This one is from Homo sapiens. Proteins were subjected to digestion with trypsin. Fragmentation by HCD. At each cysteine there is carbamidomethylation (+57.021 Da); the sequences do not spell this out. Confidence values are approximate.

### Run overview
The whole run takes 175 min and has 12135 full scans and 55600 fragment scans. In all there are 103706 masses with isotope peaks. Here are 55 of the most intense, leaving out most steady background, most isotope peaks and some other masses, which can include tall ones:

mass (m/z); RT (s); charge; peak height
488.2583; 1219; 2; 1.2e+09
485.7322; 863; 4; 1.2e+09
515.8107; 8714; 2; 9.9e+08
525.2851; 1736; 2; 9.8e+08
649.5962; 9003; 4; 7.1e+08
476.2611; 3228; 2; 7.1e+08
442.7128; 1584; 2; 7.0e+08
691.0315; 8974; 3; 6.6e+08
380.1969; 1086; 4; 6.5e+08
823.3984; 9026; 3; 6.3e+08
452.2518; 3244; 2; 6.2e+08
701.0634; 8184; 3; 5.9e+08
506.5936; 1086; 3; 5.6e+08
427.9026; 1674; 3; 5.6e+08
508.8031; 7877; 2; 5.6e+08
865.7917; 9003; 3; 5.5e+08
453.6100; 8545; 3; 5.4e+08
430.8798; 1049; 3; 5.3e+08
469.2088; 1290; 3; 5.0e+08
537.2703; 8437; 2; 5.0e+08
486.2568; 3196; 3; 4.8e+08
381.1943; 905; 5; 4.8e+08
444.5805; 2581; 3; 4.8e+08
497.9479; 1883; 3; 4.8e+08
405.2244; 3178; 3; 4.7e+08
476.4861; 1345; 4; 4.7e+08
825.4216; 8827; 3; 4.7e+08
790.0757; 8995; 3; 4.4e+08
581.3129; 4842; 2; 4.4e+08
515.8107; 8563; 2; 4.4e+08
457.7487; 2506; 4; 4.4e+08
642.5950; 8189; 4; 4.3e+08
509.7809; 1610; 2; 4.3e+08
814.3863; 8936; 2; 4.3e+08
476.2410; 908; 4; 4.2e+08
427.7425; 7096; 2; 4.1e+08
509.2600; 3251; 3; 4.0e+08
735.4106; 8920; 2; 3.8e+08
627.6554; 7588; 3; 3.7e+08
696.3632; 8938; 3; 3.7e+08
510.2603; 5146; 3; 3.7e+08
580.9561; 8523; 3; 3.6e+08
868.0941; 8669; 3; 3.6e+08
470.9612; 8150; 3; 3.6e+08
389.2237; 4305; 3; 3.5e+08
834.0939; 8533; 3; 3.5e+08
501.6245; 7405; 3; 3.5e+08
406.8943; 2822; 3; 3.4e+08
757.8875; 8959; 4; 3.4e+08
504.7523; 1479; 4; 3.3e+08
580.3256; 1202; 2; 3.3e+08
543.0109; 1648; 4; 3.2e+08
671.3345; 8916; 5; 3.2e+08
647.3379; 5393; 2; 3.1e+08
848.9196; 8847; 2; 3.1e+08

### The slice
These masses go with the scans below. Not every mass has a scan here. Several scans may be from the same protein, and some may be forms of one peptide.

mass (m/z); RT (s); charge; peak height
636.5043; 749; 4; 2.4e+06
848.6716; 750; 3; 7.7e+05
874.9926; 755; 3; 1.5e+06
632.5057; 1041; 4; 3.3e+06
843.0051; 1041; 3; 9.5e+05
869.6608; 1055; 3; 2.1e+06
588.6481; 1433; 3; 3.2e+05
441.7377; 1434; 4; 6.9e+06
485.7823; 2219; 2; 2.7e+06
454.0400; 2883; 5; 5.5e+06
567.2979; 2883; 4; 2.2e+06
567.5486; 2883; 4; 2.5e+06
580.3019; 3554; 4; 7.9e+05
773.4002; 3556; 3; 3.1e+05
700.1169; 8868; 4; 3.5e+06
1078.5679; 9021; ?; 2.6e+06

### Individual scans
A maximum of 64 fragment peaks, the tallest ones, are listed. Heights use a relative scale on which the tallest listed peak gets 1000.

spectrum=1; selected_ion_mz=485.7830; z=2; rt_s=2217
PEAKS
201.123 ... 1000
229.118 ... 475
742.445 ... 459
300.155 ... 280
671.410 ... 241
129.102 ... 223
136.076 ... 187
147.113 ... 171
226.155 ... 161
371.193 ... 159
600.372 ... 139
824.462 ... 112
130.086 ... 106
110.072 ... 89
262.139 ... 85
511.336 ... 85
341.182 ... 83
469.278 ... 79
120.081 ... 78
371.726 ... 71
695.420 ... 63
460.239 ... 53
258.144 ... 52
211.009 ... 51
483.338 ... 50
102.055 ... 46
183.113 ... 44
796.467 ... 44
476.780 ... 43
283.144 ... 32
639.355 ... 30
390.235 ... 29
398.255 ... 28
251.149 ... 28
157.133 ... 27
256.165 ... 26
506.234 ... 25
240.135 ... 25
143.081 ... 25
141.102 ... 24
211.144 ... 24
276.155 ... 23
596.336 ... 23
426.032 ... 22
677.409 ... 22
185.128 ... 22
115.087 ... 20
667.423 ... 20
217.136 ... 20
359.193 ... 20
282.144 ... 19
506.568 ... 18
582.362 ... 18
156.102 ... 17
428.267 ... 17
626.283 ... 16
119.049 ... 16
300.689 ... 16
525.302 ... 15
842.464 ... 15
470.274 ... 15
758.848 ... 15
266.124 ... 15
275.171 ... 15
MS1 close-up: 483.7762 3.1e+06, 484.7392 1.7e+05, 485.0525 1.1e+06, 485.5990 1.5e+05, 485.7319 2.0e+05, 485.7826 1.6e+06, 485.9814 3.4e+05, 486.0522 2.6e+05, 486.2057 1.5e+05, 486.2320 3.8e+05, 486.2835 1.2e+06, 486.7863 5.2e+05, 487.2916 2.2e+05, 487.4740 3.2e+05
Potential peptides:
1) DLAAIPKDK [0.99]
Protein: Dematin (DMTN, Q08495)
Assigned peaks:
* 147.113 = y1
* 262.139 = y2
* 390.235 = y3
* 600.372 = y5
* 300.689 = y5(2+)
* 671.410 = y6
* 742.445 = y7
* 371.726 = y7(2+)
* 428.267 = y8(2+)
* 229.118 = b2
* 300.155 = b3
* 371.193 = b4
* 129.102 = y1-18
* 130.086 = y1-17
* 469.278 = y4-18
* 582.362 = y5-18
* 282.144 = b3-18
* 201.123 = a2
* 476.780 = parent-18(2+)
* 115.087 = int(AA-28)
* 143.081 = int(AA)
* 157.133 = int(LA-28)
* 185.128 = int(LA)
* 211.144 = int(IP)
* 226.155 = int(PK)
* 256.165 = int(LAA)
* 341.182 = int(PKD)

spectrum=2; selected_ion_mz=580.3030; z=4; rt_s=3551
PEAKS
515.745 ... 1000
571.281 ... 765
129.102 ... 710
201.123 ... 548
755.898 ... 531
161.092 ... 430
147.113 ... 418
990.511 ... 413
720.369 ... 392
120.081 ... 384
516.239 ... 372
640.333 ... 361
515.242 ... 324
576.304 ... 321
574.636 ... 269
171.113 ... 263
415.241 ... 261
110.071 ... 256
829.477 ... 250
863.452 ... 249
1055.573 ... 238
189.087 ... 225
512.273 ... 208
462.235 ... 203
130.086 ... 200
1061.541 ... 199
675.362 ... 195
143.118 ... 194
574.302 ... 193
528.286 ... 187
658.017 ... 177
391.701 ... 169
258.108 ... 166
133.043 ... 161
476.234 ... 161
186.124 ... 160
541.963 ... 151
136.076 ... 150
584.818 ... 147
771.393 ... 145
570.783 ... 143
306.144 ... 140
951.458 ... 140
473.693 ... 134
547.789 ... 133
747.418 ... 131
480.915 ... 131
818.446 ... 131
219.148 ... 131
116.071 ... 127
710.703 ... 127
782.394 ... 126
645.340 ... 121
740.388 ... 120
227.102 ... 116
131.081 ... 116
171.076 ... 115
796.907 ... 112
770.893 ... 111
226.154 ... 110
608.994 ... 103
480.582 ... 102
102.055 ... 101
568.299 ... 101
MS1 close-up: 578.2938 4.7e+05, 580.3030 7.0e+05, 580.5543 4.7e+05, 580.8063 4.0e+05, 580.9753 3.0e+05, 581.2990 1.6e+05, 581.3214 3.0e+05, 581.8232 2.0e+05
Potential peptides:
1) TSSAFVGKTPEASPEPKDQTLK [0.90]
Protein: 26S proteasome non-ATPase regulatory subunit 1 (PSMD1, Q99460)
Assigned peaks:
* 147.113 = y1
* 829.477 = y7
* 415.241 = y7(2+)
* 1055.573 = y9
* 528.286 = y9(2+)
* 720.369 = y13(2+)
* 480.582 = y13(3+)
* 770.893 = y14(2+)
* 863.452 = y16(2+)
* 608.994 = y17(3+)
* 658.017 = y18(3+)
* 710.703 = y20(3+)
* 189.087 = b2
* 129.102 = y1-18
* 130.086 = y1-17
* 171.076 = b2-18
* 258.108 = b3-18
* 161.092 = a2
* 306.144 = int(SAF)
* 102.055 = imm E
* 120.081 = imm F
* 480.915 = y13(3+) iso1
* 771.393 = y14(2+) iso1

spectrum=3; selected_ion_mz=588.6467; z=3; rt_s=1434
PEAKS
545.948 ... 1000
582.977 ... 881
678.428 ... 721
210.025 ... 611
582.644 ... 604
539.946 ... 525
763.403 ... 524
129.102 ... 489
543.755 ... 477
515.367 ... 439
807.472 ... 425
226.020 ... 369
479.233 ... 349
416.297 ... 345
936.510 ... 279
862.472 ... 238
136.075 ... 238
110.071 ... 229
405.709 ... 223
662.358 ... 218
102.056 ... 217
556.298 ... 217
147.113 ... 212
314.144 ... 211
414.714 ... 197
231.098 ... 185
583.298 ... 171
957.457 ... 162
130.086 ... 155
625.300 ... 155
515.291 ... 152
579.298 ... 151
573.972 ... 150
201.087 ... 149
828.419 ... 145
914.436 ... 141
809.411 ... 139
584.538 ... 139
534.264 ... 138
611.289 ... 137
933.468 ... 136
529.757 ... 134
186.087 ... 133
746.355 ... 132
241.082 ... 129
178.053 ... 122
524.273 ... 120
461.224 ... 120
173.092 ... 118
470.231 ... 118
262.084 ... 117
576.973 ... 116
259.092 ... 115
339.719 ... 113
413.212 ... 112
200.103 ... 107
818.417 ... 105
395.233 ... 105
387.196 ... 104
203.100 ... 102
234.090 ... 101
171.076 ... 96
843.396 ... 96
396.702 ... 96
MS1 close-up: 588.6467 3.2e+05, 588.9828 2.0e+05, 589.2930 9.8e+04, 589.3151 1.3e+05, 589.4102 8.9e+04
Potential peptides:
1) TERKPSEEEYVIRK [0.99]
Protein: Rho guanine nucleotide exchange factor 6 (ARHGEF6, Q15052)
Assigned peaks:
* 147.113 = y1
* 416.297 = y3
* 515.367 = y4
* 678.428 = y5
* 339.719 = y5(2+)
* 807.472 = y6
* 936.510 = y7
* 231.098 = b2
* 387.196 = b3
* 515.291 = b4
* 828.419 = b7
* 414.714 = b7(2+)
* 957.457 = b8
* 479.233 = b8(2+)
* 543.755 = b9(2+)
* 809.411 = b13(2+)
* 129.102 = y1-18
* 130.086 = y1-17
* 395.233 = y6-18(2+)
* 524.273 = y8-18(2+)
* 405.709 = b7-18(2+)
* 470.231 = b8-18(2+)
* 203.100 = a2
* 582.644 = parent-18(3+)
* 582.977 = parent-17(3+)
* 241.082 = int(EE-18)
* 259.092 = int(EE)
* 102.056 = imm E
* 136.075 = imm Y

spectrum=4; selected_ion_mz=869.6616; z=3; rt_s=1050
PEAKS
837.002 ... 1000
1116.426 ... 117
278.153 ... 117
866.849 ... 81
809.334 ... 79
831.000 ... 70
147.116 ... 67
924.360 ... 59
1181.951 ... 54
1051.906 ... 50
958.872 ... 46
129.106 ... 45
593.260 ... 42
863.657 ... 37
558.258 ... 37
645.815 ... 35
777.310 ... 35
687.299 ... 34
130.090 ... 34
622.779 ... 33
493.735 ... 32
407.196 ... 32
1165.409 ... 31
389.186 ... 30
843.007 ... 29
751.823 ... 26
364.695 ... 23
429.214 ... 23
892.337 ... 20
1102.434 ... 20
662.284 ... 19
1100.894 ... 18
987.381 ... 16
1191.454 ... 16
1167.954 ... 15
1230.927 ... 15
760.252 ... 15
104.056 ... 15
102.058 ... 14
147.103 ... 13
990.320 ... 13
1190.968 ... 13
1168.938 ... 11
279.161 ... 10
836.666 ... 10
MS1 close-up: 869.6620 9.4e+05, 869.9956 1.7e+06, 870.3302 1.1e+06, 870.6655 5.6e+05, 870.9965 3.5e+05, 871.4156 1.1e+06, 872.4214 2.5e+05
Potential peptides:
1) ASRRGAEEEEEEEDDDS(ph)GEEMK [0.99]
Protein: Dematin (DMTN, Q08495)
Assigned peaks:
* 278.153 = y2
* 407.196 = y3
* 593.260 = y5
* 760.252 = y6
* 990.320 = y8
* 364.695 = b7(2+)
* 429.214 = b8(2+)
* 493.735 = b9(2+)
* 558.258 = b10(2+)
* 622.779 = b11(2+)
* 687.299 = b12(2+)
* 751.823 = b13(2+)
* 809.334 = b14(2+)
* 866.849 = b15(2+)
* 924.360 = b16(2+)
* 1100.894 = b19(2+)
* 1165.409 = b20(2+)
* 1230.927 = b21(2+)
* 389.186 = y3-18
* 662.284 = y6-98
* 777.310 = y7-98
* 892.337 = y8-98
* 958.872 = b17-98(2+)
* 987.381 = b18-98(2+)
* 1051.906 = b19-98(2+)
* 1116.426 = b20-98(2+)
* 1181.951 = b21-98(2+)
* 837.002 = parent-98(3+)
* 863.657 = parent-18(3+)

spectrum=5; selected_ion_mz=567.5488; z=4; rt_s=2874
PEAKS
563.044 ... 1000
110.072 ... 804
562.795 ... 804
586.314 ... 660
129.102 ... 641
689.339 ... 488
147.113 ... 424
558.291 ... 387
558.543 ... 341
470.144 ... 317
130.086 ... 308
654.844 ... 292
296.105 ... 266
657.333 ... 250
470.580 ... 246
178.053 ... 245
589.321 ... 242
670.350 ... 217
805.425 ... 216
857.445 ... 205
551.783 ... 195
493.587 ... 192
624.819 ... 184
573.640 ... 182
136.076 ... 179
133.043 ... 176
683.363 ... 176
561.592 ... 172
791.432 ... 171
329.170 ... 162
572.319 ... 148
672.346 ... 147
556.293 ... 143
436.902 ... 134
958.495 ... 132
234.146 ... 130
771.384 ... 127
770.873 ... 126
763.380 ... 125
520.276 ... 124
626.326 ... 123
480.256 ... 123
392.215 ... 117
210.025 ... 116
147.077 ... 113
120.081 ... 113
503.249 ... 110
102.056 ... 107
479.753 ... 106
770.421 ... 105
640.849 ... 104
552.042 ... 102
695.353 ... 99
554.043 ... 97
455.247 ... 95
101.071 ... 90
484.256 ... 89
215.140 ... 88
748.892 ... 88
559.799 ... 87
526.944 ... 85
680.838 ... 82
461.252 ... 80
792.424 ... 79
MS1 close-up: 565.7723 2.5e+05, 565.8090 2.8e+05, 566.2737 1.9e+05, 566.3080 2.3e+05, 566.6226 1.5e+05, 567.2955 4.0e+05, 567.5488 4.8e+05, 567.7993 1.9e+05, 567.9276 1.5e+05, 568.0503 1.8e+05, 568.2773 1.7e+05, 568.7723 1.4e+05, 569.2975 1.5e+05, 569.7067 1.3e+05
Potential peptides:
1) TRSLPDRTPFHTSLHQGTSK at M+1 [0.99]
Protein: Dematin (DMTN, Q08495)
Assigned peaks:
* 147.113 = y1
* 234.146 = y2
* 392.215 = y4
* 520.276 = y5
* 657.333 = y6
* 329.170 = y6(2+)
* 770.421 = y7
* 857.445 = y8
* 958.495 = y9
* 479.753 = y9(2+)
* 670.350 = b6
* 586.314 = b10(2+)
* 654.844 = b11(2+)
* 436.902 = b11(3+)
* 470.580 = b12(3+)
* 748.892 = b13(2+)
* 805.425 = b14(2+)
* 129.102 = y1-18
* 130.086 = y1-17
* 503.249 = y5-17
* 455.247 = b8-18(2+)
* 562.795 = parent-18(4+)
* 563.044 = parent-17(4+)
* 101.071 = imm Q
* 110.072 = imm H
* 120.081 = imm F
* 480.256 = y9(2+) iso1

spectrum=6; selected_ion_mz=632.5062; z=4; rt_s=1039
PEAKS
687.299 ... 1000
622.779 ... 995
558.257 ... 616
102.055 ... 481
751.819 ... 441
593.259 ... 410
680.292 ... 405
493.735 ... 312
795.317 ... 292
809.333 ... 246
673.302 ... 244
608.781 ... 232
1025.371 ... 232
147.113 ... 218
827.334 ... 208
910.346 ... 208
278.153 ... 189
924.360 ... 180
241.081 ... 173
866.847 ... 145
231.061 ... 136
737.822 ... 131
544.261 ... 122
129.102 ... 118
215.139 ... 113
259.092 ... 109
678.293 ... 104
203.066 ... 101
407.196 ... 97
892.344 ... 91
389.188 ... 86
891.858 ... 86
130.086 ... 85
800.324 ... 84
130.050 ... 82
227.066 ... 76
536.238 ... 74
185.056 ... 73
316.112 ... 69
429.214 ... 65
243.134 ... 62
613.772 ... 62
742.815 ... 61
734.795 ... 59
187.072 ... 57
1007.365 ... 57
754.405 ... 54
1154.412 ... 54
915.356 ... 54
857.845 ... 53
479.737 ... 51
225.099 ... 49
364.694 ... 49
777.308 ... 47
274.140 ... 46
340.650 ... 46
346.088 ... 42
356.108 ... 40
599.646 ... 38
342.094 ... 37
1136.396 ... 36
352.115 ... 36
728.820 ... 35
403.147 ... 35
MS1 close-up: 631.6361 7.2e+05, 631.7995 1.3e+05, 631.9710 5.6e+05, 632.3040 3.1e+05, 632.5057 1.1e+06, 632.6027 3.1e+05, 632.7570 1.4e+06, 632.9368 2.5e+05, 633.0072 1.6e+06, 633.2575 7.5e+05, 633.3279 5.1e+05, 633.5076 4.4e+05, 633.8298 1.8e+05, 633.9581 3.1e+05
Compared with scan 4, the neutral mass is about 79.97 Da lighter. Recurring here: scan 4's b12(2+), b13(2+), b14(2+), b15(2+), b16(2+), y2, y3 and y5. Moved by the same mass: scan 4's y6 to 680.292, y8 to 910.346.
Potential peptides:
1) ASRRGAEEEEEEEDDDSGEEMK [0.99]
Protein: Dematin (DMTN, Q08495)
Assigned peaks:
* 147.113 = y1
* 278.153 = y2
* 407.196 = y3
* 536.238 = y4
* 593.259 = y5
* 680.292 = y6
* 340.650 = y6(2+)
* 795.317 = y7
* 910.346 = y8
* 1025.371 = y9
* 1154.412 = y10
* 364.694 = b7(2+)
* 429.214 = b8(2+)
* 493.735 = b9(2+)
* 558.257 = b10(2+)
* 622.779 = b11(2+)
* 687.299 = b12(2+)
* 751.819 = b13(2+)
* 809.333 = b14(2+)
* 866.847 = b15(2+)
* 924.360 = b16(2+)
* 129.102 = y1-18
* 130.086 = y1-17
* 389.188 = y3-18
* 777.308 = y7-18
* 1007.365 = y9-18
* 1136.396 = y10-18
* 613.772 = b11-18(2+)
* 678.293 = b12-18(2+)
* 742.815 = b13-18(2+)
* 800.324 = b14-18(2+)
* 857.845 = b15-18(2+)
* 915.356 = b16-18(2+)
* 185.056 = int(DS-18)
* 187.072 = int(GE)
* 203.066 = int(DS)
* 231.061 = int(DD)
* 241.081 = int(EE-18)
* 259.092 = int(EE)
* 316.112 = int(GEE)
* 346.088 = int(DDD)
* 403.147 = int(SGEE)
* 102.055 = imm E

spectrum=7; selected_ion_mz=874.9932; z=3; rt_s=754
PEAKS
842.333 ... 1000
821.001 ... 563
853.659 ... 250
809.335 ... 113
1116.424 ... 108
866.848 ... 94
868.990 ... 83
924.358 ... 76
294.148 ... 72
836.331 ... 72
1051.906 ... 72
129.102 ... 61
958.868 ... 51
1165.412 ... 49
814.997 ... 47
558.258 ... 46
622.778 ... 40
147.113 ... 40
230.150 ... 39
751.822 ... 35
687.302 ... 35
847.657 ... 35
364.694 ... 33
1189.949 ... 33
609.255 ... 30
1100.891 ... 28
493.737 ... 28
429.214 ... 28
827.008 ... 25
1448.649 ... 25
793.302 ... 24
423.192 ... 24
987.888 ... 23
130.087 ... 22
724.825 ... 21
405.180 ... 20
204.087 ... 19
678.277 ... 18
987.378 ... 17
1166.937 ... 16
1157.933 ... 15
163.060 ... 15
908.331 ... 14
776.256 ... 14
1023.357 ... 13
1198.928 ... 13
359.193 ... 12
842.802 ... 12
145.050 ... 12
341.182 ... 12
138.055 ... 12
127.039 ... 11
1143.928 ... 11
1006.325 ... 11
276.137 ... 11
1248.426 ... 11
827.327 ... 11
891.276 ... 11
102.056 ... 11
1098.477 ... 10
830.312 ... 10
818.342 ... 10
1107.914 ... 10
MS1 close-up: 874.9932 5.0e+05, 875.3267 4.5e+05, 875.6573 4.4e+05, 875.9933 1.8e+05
Against scan 4, the neutral mass is about 15.99 Da heavier. The peaks in common include that scan's b11(2+), b12(2+), b13(2+), b14(2+), b15(2+), b16(2+), b19(2+) and b20(2+). Shifted by that mass: scan 4's y2 to 294.148, y3 to 423.192, y5 to 609.255, y6 to 776.256.
Potential peptides:
1) ASRRGAEEEEEEEDDDS(ph)GEEM(ox)K [0.99]
Protein: Dematin (DMTN, Q08495)
Assigned peaks:
* 147.113 = y1
* 294.148 = y2
* 423.192 = y3
* 609.255 = y5
* 776.256 = y6
* 891.276 = y7
* 364.694 = b7(2+)
* 429.214 = b8(2+)
* 493.737 = b9(2+)
* 558.258 = b10(2+)
* 622.778 = b11(2+)
* 687.302 = b12(2+)
* 751.822 = b13(2+)
* 809.335 = b14(2+)
* 866.848 = b15(2+)
* 924.358 = b16(2+)
* 1100.891 = b19(2+)
* 1165.412 = b20(2+)
* 129.102 = y1-18
* 130.087 = y1-17
* 230.150 = y2-64
* 276.137 = y2-18
* 359.193 = y3-64
* 405.180 = y3-18
* 678.277 = y6-98
* 793.302 = y7-98
* 908.331 = y8-98
* 1023.357 = y9-98
* 1098.477 = b10-17
* 958.868 = b17-98(2+)
* 987.378 = b18-98(2+)
* 1051.906 = b19-98(2+)
* 1116.424 = b20-98(2+)
* 1189.949 = b21-98(2+)
* 842.333 = parent-98(3+)
* 853.659 = parent-64(3+)
* 868.990 = parent-18(3+)
* 102.056 = imm E
* 987.888 = b18-98(2+) iso1

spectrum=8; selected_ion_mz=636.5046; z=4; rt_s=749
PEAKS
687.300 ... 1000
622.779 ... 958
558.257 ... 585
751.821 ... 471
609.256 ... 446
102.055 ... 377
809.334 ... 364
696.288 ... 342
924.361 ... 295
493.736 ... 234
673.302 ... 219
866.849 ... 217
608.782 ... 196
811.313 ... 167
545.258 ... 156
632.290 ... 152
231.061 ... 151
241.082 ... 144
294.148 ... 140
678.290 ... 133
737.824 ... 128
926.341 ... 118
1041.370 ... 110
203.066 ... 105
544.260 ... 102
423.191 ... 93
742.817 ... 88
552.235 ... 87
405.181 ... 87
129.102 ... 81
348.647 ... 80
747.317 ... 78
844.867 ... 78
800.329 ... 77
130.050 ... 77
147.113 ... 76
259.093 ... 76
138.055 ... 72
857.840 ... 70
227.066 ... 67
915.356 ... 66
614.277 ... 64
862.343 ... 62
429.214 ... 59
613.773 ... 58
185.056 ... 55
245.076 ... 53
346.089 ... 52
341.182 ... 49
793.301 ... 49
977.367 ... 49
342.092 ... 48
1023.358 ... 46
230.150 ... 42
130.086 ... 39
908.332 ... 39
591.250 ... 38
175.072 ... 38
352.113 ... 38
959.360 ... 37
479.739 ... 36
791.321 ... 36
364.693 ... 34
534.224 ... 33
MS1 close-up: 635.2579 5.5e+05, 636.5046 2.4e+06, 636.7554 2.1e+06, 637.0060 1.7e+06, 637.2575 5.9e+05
Relative to scan 6, the neutral mass is about 15.99 Da heavier. Recurring here: scan 6's b10(2+), b11(2+), b12(2+), b13(2+), b14(2+), b15(2+), b16(2+) and y1. Shifted by that mass: that scan's y2 to 294.148, y3 to 423.191, y4 to 552.235, y5 to 609.256, y6 to 696.288.
Potential peptides:
1) ASRRGAEEEEEEEDDDSGEEM(ox)K [0.99]
Protein: Dematin (DMTN, Q08495)
Assigned peaks:
* 147.113 = y1
* 294.148 = y2
* 423.191 = y3
* 552.235 = y4
* 609.256 = y5
* 696.288 = y6
* 348.647 = y6(2+)
* 811.313 = y7
* 926.341 = y8
* 1041.370 = y9
* 364.693 = b7(2+)
* 429.214 = b8(2+)
* 493.736 = b9(2+)
* 558.257 = b10(2+)
* 622.779 = b11(2+)
* 687.300 = b12(2+)
* 751.821 = b13(2+)
* 809.334 = b14(2+)
* 866.849 = b15(2+)
* 924.361 = b16(2+)
* 129.102 = y1-18
* 130.086 = y1-17
* 230.150 = y2-64
* 405.181 = y3-18
* 534.224 = y4-18
* 545.258 = y5-64
* 591.250 = y5-18
* 632.290 = y6-64
* 747.317 = y7-64
* 793.301 = y7-18
* 862.343 = y8-64
* 977.367 = y9-64
* 1023.358 = y9-18
* 613.773 = b11-18(2+)
* 678.290 = b12-18(2+)
* 742.817 = b13-18(2+)
* 800.329 = b14-18(2+)
* 857.840 = b15-18(2+)
* 915.356 = b16-18(2+)
* 959.360 = b17-17(2+)
* 175.072 = int(DS-28)
* 185.056 = int(DS-18)
* 203.066 = int(DS)
* 227.066 = int(ED-18)
* 231.061 = int(DD)
* 241.082 = int(EE-18)
* 245.076 = int(ED)
* 259.093 = int(EE)
* 346.089 = int(DDD)
* 102.055 = imm E
* 614.277 = b11-18(2+) iso1

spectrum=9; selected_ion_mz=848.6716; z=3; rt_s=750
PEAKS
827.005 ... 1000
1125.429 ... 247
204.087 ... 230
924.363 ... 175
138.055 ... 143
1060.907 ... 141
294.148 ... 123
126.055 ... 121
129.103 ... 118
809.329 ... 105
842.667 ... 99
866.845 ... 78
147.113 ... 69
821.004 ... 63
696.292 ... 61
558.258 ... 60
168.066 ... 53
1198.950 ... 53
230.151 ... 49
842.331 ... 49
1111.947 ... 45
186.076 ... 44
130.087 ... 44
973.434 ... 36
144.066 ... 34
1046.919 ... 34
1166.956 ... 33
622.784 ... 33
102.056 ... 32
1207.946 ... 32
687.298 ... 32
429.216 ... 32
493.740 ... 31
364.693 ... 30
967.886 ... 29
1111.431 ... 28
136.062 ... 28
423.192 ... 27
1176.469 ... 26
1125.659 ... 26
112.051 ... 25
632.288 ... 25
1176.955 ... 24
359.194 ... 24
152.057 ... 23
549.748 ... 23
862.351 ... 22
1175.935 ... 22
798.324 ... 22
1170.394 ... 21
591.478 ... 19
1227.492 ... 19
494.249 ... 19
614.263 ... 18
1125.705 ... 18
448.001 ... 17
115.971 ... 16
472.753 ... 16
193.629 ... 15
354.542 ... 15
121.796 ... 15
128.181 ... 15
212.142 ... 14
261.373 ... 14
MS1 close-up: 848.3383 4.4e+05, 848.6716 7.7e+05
Potential peptides:
1) ASRRGAEEEEEEEDDDSGEEM(ox)K at M+1 [0.99]
Protein: Dematin (DMTN, Q08495)
Assigned peaks:
* 147.113 = y1
* 294.148 = y2
* 423.192 = y3
* 696.292 = y6
* 1170.394 = y10
* 364.693 = b7(2+)
* 429.216 = b8(2+)
* 493.740 = b9(2+)
* 558.258 = b10(2+)
* 622.784 = b11(2+)
* 687.298 = b12(2+)
* 809.329 = b14(2+)
* 866.845 = b15(2+)
* 924.363 = b16(2+)
* 967.886 = b17(2+)
* 1060.907 = b19(2+)
* 1125.429 = b20(2+)
* 1198.950 = b21(2+)
* 129.103 = y1-18
* 130.087 = y1-17
* 230.151 = y2-64
* 359.194 = y3-64
* 632.288 = y6-64
* 1227.492 = y21-18(2+)
* 549.748 = b10-17(2+)
* 614.263 = b11-17(2+)
* 827.005 = parent-64(3+)
* 842.331 = parent-18(3+)
* 842.667 = parent-17(3+)
* 102.056 = imm E

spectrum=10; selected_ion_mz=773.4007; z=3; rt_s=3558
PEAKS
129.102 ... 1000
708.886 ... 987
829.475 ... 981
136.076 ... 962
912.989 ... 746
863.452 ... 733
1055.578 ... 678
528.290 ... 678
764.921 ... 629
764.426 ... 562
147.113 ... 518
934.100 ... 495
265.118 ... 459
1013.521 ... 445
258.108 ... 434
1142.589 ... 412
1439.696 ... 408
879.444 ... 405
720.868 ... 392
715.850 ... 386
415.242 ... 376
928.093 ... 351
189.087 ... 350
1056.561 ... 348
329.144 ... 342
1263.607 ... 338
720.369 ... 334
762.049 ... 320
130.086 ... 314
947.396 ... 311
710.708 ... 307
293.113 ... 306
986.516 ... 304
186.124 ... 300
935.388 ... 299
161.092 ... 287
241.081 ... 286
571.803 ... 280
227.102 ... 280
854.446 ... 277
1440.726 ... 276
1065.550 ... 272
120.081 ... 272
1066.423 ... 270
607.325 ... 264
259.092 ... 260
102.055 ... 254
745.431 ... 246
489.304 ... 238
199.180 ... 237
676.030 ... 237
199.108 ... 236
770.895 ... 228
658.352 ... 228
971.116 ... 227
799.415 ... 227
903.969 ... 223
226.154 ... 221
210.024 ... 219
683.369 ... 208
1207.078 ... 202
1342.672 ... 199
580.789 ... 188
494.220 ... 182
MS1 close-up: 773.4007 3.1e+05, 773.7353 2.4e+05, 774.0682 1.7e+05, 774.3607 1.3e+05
The same neutral mass as scan 2, at another charge and at about the same time. Recurring here: scan 2's y7, y7(2+), y9, y9(2+), y13(2+), y14(2+), y16(2+) and y20(3+).
Potential peptides:
1) TSSAFVGKTPEASPEPKDQTLK [0.99]
Protein: 26S proteasome non-ATPase regulatory subunit 1 (PSMD1, Q99460)
Assigned peaks:
* 147.113 = y1
* 489.304 = y4
* 829.475 = y7
* 415.242 = y7(2+)
* 1055.578 = y9
* 528.290 = y9(2+)
* 1142.589 = y10
* 571.803 = y10(2+)
* 607.325 = y11(2+)
* 1342.672 = y12
* 720.369 = y13(2+)
* 770.895 = y14(2+)
* 863.452 = y16(2+)
* 912.989 = y17(2+)
* 986.516 = y18(2+)
* 1065.550 = y20(2+)
* 710.708 = y20(3+)
* 189.087 = b2
* 494.220 = b5
* 879.444 = b9
* 1263.607 = b13
* 129.102 = y1-18
* 130.086 = y1-17
* 854.446 = y16-18(2+)
* 903.969 = y17-18(2+)
* 1013.521 = y19-17(2+)
* 1056.561 = y20-18(2+)
* 258.108 = b3-18
* 329.144 = b4-18
* 161.092 = a2
* 186.124 = int(GK)
* 199.108 = int(TP)
* 226.154 = int(PK)
* 227.102 = int(PE)
* 683.369 = int(PKDQTL)
* 102.055 = imm E
* 120.081 = imm F
* 720.868 = y13(2+) iso1

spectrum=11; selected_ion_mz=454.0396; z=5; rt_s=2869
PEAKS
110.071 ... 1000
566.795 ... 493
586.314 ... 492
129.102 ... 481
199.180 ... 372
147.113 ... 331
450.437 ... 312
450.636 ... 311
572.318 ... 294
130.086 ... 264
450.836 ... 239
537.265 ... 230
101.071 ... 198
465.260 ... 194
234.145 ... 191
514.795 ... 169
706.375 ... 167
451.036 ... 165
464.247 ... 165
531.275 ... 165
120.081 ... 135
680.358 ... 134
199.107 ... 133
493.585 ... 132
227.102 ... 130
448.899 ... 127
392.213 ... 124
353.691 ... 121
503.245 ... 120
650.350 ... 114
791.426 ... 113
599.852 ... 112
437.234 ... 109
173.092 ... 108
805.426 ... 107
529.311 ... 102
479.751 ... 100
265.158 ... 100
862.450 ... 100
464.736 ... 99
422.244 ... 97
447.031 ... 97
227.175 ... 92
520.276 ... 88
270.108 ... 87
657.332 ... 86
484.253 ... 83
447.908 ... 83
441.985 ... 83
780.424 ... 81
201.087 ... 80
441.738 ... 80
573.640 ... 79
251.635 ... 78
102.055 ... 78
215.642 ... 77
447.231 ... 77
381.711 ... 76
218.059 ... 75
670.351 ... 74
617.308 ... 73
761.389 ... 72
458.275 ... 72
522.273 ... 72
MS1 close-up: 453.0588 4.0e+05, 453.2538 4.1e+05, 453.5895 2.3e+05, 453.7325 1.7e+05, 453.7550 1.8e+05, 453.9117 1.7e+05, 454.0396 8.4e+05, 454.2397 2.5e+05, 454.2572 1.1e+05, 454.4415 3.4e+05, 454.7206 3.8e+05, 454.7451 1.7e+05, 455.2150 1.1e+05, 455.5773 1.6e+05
Potential peptides:
1) TRSLPDRTPFHTSLHQGTSK [0.99]
Protein: Dematin (DMTN, Q08495)
Assigned peaks:
* 147.113 = y1
* 234.145 = y2
* 392.213 = y4
* 520.276 = y5
* 657.332 = y6
* 479.751 = y9(2+)
* 447.231 = y12(3+)
* 458.275 = b4
* 670.351 = b6
* 586.314 = b10(2+)
* 805.426 = b14(2+)
* 129.102 = y1-18
* 130.086 = y1-17
* 503.245 = y5-17
* 251.635 = y5-18(2+)
* 450.437 = parent-18(5+)
* 450.636 = parent-17(5+)
* 101.071 = imm Q
* 110.071 = imm H
* 120.081 = imm F
* 450.836 = parent-17(5+) iso1
* 451.036 = parent-17(5+) iso2

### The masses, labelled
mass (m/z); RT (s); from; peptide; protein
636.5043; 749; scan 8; ASRRGAEEEEEEEDDDSGEEM(ox)K; DMTN
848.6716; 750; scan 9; ASRRGAEEEEEEEDDDSGEEM(ox)K at M+1; DMTN
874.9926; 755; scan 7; ASRRGAEEEEEEEDDDS(ph)GEEM(ox)K; DMTN
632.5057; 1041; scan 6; ASRRGAEEEEEEEDDDSGEEMK; DMTN
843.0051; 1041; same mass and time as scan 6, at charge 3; ASRRGAEEEEEEEDDDSGEEMK; DMTN
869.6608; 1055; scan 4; ASRRGAEEEEEEEDDDS(ph)GEEMK; DMTN
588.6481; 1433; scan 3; TERKPSEEEYVIRK; ARHGEF6
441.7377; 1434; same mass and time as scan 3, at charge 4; TERKPSEEEYVIRK; ARHGEF6
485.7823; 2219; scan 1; DLAAIPKDK; DMTN
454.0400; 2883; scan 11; TRSLPDRTPFHTSLHQGTSK; DMTN
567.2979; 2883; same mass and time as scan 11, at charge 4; TRSLPDRTPFHTSLHQGTSK; DMTN
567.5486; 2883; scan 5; TRSLPDRTPFHTSLHQGTSK at M+1; DMTN
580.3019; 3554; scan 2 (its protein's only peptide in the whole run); TSSAFVGKTPEASPEPKDQTLK; PSMD1 (rests on one peptide)
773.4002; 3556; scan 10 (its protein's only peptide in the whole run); TSSAFVGKTPEASPEPKDQTLK; PSMD1 (rests on one peptide)
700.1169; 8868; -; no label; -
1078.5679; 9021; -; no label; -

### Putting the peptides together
- Scans 1, 4, 5, 6, 7, 8, 9 and 11: 3 peptides of Dematin (DMTN, Q08495). These scans cover residues 43-51, 210-231 and 267-286 of its 405 residues.